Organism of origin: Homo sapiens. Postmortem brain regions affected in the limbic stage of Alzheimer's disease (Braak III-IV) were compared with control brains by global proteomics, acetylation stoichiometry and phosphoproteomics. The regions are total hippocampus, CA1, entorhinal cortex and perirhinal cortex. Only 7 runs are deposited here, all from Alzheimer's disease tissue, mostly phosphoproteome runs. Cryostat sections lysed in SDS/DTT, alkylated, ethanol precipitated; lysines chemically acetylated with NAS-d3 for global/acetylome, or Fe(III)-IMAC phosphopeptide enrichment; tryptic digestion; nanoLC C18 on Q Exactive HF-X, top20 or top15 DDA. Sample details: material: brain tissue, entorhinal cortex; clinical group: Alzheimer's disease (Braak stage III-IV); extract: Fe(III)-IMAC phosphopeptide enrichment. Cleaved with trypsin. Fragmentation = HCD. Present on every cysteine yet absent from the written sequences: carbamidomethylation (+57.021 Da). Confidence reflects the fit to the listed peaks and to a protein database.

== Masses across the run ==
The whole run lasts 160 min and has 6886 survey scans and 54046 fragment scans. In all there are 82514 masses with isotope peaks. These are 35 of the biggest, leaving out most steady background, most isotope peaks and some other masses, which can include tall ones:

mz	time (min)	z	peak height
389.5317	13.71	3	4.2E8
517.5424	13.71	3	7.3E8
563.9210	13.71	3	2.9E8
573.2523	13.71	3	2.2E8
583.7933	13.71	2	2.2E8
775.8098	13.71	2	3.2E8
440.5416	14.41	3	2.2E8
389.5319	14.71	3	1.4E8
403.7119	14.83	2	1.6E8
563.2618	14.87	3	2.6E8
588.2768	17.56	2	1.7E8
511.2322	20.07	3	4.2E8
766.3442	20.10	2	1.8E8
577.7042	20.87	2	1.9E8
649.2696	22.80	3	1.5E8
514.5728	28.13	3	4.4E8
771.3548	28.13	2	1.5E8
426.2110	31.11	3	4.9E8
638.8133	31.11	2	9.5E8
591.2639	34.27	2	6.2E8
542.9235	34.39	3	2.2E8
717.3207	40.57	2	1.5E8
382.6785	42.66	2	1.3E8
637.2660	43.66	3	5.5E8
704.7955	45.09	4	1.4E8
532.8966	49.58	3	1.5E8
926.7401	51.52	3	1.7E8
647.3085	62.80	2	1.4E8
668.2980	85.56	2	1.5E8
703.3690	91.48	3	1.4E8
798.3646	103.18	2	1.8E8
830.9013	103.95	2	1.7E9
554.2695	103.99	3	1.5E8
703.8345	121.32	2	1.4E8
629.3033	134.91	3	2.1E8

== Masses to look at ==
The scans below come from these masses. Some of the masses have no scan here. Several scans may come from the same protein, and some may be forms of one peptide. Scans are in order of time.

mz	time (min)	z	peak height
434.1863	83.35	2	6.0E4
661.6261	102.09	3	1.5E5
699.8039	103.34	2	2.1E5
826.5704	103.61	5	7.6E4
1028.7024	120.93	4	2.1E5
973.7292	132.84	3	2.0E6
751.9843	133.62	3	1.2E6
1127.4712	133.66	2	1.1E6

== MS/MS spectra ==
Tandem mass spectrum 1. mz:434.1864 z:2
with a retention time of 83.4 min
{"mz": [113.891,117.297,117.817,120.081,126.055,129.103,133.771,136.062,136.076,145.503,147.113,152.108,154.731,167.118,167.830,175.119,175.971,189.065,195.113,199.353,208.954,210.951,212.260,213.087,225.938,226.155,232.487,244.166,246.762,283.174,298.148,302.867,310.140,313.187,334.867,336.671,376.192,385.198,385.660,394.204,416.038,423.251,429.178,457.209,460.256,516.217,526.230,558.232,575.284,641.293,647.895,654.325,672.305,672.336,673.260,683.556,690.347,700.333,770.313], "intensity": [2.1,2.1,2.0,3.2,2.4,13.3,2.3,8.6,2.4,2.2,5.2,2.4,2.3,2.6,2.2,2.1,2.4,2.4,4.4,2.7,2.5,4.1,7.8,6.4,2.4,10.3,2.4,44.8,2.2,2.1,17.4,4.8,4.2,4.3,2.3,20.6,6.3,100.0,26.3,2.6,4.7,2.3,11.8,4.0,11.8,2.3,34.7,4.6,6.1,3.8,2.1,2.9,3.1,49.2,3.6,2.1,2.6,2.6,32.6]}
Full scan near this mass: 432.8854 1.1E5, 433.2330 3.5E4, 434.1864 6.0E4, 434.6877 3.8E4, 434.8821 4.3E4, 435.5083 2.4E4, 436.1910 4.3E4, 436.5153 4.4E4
Labelled peaks: [(120.08, "imm F"), (129.10, "y1-H2O"), (147.11, "y1"), (167.12, "a2"), (195.11, "b2"), (213.09, "int. PD"), (226.16, "y2-H2O"), (244.17, "y2"), (310.14, "b3"), (313.19, "y3-H3PO4"), (336.67, "y6-H3PO4++"), (385.20, "p-H3PO4++"), (385.66, "y6++"), (457.21, "b4"), (460.26, "y4-H3PO4"), (526.23, "b5-H3PO4"), (558.23, "y4"), (575.28, "y5-H3PO4"), (672.34, "y6-H3PO4"), (673.26, "y5"), (770.31, "y6")]
Sequences that fit:
1. PPDFS(ph)PK	confident
Source protein: Microtubule-associated protein 1B (MAP1B, P46821)

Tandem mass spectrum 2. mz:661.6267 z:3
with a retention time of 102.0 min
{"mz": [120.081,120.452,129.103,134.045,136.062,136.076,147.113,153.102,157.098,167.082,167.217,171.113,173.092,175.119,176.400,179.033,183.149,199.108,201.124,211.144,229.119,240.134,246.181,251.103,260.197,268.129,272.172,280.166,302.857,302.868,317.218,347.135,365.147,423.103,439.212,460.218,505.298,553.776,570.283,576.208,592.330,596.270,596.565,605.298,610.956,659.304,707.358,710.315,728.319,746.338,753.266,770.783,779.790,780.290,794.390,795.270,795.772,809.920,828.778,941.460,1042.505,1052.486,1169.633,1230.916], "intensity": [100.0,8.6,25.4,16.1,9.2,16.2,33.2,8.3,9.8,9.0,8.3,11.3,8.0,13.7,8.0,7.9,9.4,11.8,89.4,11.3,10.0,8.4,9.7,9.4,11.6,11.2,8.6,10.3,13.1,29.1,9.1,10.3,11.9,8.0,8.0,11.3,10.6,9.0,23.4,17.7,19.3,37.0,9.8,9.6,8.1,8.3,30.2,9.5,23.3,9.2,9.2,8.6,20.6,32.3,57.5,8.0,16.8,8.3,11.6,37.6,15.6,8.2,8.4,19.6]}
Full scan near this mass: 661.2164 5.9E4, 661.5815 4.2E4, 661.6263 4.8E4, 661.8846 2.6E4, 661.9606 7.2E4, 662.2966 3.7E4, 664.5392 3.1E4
Labelled peaks: [(120.08, "imm F"), (129.10, "y1-H2O"), (136.08, "imm Y"), (147.11, "y1"), (246.18, "y2"), (317.22, "y3"), (505.30, "y5"), (570.28, "y11++"), (576.21, "b5-H2O"), (592.33, "y6"), (659.30, "b6-H3PO4"), (707.36, "y7"), (746.34, "b7-H3PO4"), (794.39, "y8"), (941.46, "y9"), (1042.51, "y10")]
Sequences that fit:
1. ESS(ph)PLYSPTFSDSTSAVK	likely
2. ES(ph)SPLYSPTFSDSTSAVK	unlikely
The fragments leave the site open.
Source protein: Microtubule-associated protein 1B (MAP1B, P46821)

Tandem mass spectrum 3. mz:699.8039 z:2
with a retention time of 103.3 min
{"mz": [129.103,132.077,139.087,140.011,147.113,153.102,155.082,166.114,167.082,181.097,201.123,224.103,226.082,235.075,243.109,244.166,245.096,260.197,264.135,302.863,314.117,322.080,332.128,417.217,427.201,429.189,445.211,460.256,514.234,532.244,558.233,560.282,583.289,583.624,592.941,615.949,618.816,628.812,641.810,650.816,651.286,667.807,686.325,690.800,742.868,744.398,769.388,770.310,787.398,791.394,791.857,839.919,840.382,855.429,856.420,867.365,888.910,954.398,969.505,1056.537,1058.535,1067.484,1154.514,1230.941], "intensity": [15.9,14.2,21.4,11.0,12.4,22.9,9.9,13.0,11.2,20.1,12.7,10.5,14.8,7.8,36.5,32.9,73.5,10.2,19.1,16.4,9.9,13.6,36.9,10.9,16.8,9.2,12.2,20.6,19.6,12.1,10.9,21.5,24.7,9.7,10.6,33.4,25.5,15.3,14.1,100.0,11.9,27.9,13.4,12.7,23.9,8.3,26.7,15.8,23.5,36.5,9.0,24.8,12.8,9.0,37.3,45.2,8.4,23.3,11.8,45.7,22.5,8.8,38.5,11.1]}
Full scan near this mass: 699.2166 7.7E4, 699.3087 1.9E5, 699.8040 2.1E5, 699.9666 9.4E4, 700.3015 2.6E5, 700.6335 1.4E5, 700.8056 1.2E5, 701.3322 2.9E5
Compared with scan 1, this peptide measures about 531.24 Da heavier. The peaks in common include that scan's y1, y2, y4 and y6.
Labelled peaks: [(129.10, "y1-H2O"), (147.11, "y1"), (181.10, "b2-CH4SO"), (201.12, "int. SI"), (235.08, "int. M(ox)S"), (244.17, "y2"), (245.10, "b2"), (314.12, "b3-H2O"), (332.13, "b3"), (417.22, "a4"), (427.20, "b4-H2O"), (445.21, "b4"), (460.26, "y4-H3PO4"), (514.23, "b5-H2O"), (532.24, "b5"), (558.23, "y4"), (650.82, "p-H3PO4++"), (667.81, "p-CH4SO++"), (690.80, "p-H2O++"), (769.39, "y7-H3PO4"), (770.31, "y6"), (856.42, "y8-H3PO4"), (867.37, "y7"), (954.40, "y8"), (969.51, "y9-H3PO4"), (1056.54, "y10-H3PO4"), (1067.48, "y9"), (1154.51, "y10")]
Sequences that fit:
1. PM(ox)SISPPDFS(ph)PK	confident
Source protein: Microtubule-associated protein 1B (MAP1B, P46821)

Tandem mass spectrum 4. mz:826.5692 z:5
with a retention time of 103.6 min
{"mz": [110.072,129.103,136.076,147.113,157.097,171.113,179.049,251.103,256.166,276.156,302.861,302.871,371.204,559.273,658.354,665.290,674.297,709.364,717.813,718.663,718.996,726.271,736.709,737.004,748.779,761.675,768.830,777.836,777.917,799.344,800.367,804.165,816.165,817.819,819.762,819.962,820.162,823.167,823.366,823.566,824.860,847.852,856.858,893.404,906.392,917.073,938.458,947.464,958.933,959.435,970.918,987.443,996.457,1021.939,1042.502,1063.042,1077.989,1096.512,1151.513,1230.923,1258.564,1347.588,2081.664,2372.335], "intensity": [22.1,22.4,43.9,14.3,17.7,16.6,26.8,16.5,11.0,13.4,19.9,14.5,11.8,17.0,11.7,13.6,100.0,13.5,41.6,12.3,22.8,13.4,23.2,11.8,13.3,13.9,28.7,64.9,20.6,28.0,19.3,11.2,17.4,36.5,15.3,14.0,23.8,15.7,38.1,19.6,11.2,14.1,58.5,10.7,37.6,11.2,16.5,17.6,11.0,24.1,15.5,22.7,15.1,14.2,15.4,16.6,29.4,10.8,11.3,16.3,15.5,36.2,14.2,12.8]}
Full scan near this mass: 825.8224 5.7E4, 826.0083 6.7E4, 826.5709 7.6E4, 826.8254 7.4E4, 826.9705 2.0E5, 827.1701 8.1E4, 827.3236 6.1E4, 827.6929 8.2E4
Labelled peaks: [(110.07, "imm H"), (129.10, "y1-H2O"), (136.08, "imm Y"), (147.11, "y1"), (371.20, "y3"), (658.35, "y6"), (665.29, "y12-H2O++"), (674.30, "y12++"), (717.81, "y13++"), (799.34, "y14++"), (823.17, "p-NH3^5"), (823.37, "p-NH3^5 iso1"), (823.57, "p-NH3^5 iso2"), (824.86, "y15-CH4SO++"), (847.85, "y15-H2O++"), (856.86, "y15++"), (906.39, "y16++"), (958.93, "b18-NH3++"), (959.44, "b18-NH3++ iso1"), (970.92, "y17++"), (987.44, "b19-NH3++"), (1347.59, "y12")]
Sequences that fit:
1. QS(ph)PDHPTVGAGVLHITENGPTEVDYSPSDM(ox)QDSSLSHK	possible
2. QSPDHPT(ph)VGAGVLHITENGPTEVDYSPSDM(ox)QDSSLSHK	unlikely
The fragments leave the site open.
Source protein: Microtubule-associated protein 1B (MAP1B, P46821), if the peptide is right

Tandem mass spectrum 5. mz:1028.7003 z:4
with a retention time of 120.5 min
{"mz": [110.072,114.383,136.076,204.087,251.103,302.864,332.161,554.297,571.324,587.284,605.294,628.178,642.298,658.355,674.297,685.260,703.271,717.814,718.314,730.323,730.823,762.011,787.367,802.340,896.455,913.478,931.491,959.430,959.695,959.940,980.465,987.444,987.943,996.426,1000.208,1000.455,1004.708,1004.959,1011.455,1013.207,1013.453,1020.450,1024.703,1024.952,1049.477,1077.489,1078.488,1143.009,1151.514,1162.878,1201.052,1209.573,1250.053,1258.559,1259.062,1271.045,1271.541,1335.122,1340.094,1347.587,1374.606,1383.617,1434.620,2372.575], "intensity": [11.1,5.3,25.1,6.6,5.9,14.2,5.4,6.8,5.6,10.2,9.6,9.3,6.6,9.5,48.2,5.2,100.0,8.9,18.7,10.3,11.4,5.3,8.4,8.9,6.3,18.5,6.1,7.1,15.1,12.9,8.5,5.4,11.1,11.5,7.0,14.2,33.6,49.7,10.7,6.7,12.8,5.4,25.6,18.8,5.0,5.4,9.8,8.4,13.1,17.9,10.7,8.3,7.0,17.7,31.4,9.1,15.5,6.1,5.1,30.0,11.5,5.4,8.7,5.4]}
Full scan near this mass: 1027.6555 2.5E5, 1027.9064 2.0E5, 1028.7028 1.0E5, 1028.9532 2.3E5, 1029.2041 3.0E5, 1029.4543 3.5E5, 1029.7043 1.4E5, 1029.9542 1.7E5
Labelled peaks: [(110.07, "imm H"), (136.08, "imm Y"), (554.30, "y5-NH3"), (571.32, "y5"), (628.18, "b5"), (642.30, "y12-CH4SO++"), (658.36, "y6"), (674.30, "y12++"), (717.81, "y13++"), (730.32, "b14++"), (730.82, "b14++ iso1"), (987.44, "b19++"), (987.94, "b19++ iso1"), (1077.49, "b21-H2O++"), (1347.59, "y12"), (1374.61, "b26-NH3++"), (1434.62, "y13")]
Sequences that fit:
1. (pyro)-QS(ph)PDHPTVGAGVLHITENGPTEVDYSPSDM(ox)QDSSLSHK	possible
Source protein: Microtubule-associated protein 1B (MAP1B, P46821), if the peptide is right

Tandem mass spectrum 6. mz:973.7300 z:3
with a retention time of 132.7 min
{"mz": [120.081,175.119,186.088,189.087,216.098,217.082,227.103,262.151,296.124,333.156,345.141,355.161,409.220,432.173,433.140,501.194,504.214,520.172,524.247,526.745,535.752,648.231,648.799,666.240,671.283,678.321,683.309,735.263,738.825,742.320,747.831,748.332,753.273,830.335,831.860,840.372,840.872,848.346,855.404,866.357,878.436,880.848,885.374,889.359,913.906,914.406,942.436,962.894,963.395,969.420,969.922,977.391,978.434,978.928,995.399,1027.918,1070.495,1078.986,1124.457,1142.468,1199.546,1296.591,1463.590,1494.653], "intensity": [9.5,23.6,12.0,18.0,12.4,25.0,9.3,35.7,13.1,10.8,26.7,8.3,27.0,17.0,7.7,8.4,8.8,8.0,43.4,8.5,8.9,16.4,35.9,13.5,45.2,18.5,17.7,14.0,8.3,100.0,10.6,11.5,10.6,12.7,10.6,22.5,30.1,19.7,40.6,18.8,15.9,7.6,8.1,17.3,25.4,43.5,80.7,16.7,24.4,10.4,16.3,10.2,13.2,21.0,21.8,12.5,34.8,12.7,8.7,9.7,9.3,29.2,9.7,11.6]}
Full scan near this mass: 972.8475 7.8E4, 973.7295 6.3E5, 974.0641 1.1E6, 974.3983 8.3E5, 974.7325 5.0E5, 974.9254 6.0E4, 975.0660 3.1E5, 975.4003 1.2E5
Labelled peaks: [(120.08, "imm F"), (175.12, "y1"), (186.09, "int. GQ"), (189.09, "a2"), (216.10, "int. QS"), (217.08, "b2"), (227.10, "int. PE"), (262.15, "y2"), (333.16, "int. FGQ"), (345.14, "b3"), (355.16, "int. PEQ"), (409.22, "y3"), (432.17, "b4"), (501.19, "b5-H2O"), (524.25, "y4"), (526.75, "y9-H2O++"), (535.75, "y9++"), (648.23, "b6-H2O"), (648.80, "y11++"), (666.24, "b6"), (671.28, "y5"), (678.32, "y6-CH4SO"), (683.31, "y12-H3PO4++"), (735.26, "b7-H2O"), (742.32, "y6"), (747.83, "y13-H3PO4++"), (748.33, "y13-H3PO4++ iso1"), (753.27, "b7"), (840.37, "y15-H3PO4++"), (840.87, "y15-H3PO4++ iso1"), (848.35, "b8-H2O"), (855.40, "y7"), (866.36, "b8"), (878.44, "y8-CH4SO"), (880.85, "y15-NH3++"), (889.36, "y15++"), (913.91, "y16-H3PO4++"), (914.41, "y16-H3PO4++ iso1"), (942.44, "y8"), (962.89, "y16++"), (963.40, "y16++ iso1"), (977.39, "b9-H2O"), (978.43, "y17-H3PO4++"), (978.93, "y17-H3PO4++ iso1"), (995.40, "b9"), (1070.50, "y9"), (1124.46, "b10-H2O"), (1142.47, "b10"), (1199.55, "y10"), (1296.59, "y11"), (1463.59, "y12"), (1494.65, "y13-H3PO4")]
Sequences that fit:
1. SEQSSM(ox)SIEFGQES(ph)PEQSLAM(ox)DFSR	confident
Source protein: Microtubule-associated protein 1B (MAP1B, P46821)

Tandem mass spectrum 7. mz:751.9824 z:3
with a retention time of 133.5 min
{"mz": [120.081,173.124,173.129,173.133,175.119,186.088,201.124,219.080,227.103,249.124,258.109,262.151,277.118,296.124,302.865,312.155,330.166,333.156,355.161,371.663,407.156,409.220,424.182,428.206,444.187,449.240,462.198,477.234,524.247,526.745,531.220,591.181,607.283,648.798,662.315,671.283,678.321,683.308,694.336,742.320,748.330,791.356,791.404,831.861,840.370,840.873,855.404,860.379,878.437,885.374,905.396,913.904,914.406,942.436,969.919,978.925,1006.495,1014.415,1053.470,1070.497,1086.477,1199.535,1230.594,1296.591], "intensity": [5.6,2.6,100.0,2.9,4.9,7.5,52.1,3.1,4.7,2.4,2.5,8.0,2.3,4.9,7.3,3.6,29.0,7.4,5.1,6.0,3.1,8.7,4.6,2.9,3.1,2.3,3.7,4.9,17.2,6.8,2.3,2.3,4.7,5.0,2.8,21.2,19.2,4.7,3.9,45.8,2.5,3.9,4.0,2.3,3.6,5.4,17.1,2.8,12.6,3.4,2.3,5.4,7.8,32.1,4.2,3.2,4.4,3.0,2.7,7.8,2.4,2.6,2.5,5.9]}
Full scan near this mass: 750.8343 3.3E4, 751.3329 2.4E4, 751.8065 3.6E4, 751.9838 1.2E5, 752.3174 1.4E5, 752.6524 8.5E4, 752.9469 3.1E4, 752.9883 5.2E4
Compared with scan 6, this peptide measures about 665.24 Da lighter. Shared peaks include scan 6's y5, y6, y7, y8, y9, y10, y11 and y11++. Shifted by that mass: scan 6's b10 to 477.23 (b4 here).
Labelled peaks: [(120.08, "imm F"), (173.13, "a2"), (175.12, "y1"), (186.09, "int. GQ"), (201.12, "b2"), (219.08, "int. AM(ox)"), (227.10, "int. PE"), (249.12, "int. EF-CO"), (258.11, "int. QE"), (262.15, "y2"), (277.12, "int. EF"), (312.16, "b3-H2O"), (330.17, "b3"), (333.16, "int. FGQ"), (355.16, "int. PEQ"), (371.66, "y6++"), (409.22, "y3"), (428.21, "y7++"), (449.24, "a4"), (462.20, "int. EFGQ"), (477.23, "b4"), (524.25, "y4"), (526.75, "y9-H2O++"), (607.28, "y5-CH4SO"), (648.80, "y11++"), (662.32, "b6"), (671.28, "y5"), (678.32, "y6-CH4SO"), (683.31, "y12-H3PO4++"), (742.32, "y6"), (791.36, "b7"), (791.40, "y7-CH4SO"), (840.37, "y15-H3PO4++"), (840.87, "y15-H3PO4++ iso1"), (855.40, "y7"), (860.38, "b8-H3PO4"), (878.44, "y8-CH4SO"), (913.90, "y16-H3PO4++"), (914.41, "y16-H3PO4++ iso1"), (942.44, "y8"), (1006.50, "y9-CH4SO"), (1053.47, "y9-NH3"), (1070.50, "y9"), (1086.48, "b10-H3PO4"), (1199.54, "y10"), (1296.59, "y11")]
Sequences that fit:
1. SIEFGQES(ph)PEQSLAM(ox)DFSR	confident
Source protein: Microtubule-associated protein 1B (MAP1B, P46821)

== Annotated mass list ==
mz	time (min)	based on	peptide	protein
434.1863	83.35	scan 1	PPDFS(ph)PK	MAP1B
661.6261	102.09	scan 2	ESS(ph)PLYSPTFSDSTSAVK (site uncertain)	MAP1B
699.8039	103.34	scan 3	PM(ox)SISPPDFS(ph)PK	MAP1B
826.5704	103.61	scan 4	QS(ph)PDHPTVGAGVLHITENGPTEVDYSPSDM(ox)QDSSLSHK (only a guess)	MAP1B, if the peptide is right
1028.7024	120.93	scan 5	(pyro)-QS(ph)PDHPTVGAGVLHITENGPTEVDYSPSDM(ox)QDSSLSHK (uncertain)	MAP1B, if the peptide is right
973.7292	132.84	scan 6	SEQSSM(ox)SIEFGQES(ph)PEQSLAM(ox)DFSR	MAP1B
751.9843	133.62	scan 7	SIEFGQES(ph)PEQSLAM(ox)DFSR	MAP1B
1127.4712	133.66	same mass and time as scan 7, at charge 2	SIEFGQES(ph)PEQSLAM(ox)DFSR	MAP1B

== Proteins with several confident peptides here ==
- Scans 1, 2, 3, 6 and 7: 5 peptides of Microtubule-associated protein 1B (MAP1B, P46821). These scans cover residues 1616-1627, 1640-1664 and 1791-1808 of its 2468 residues. Scans 4 and 5 may belong here too.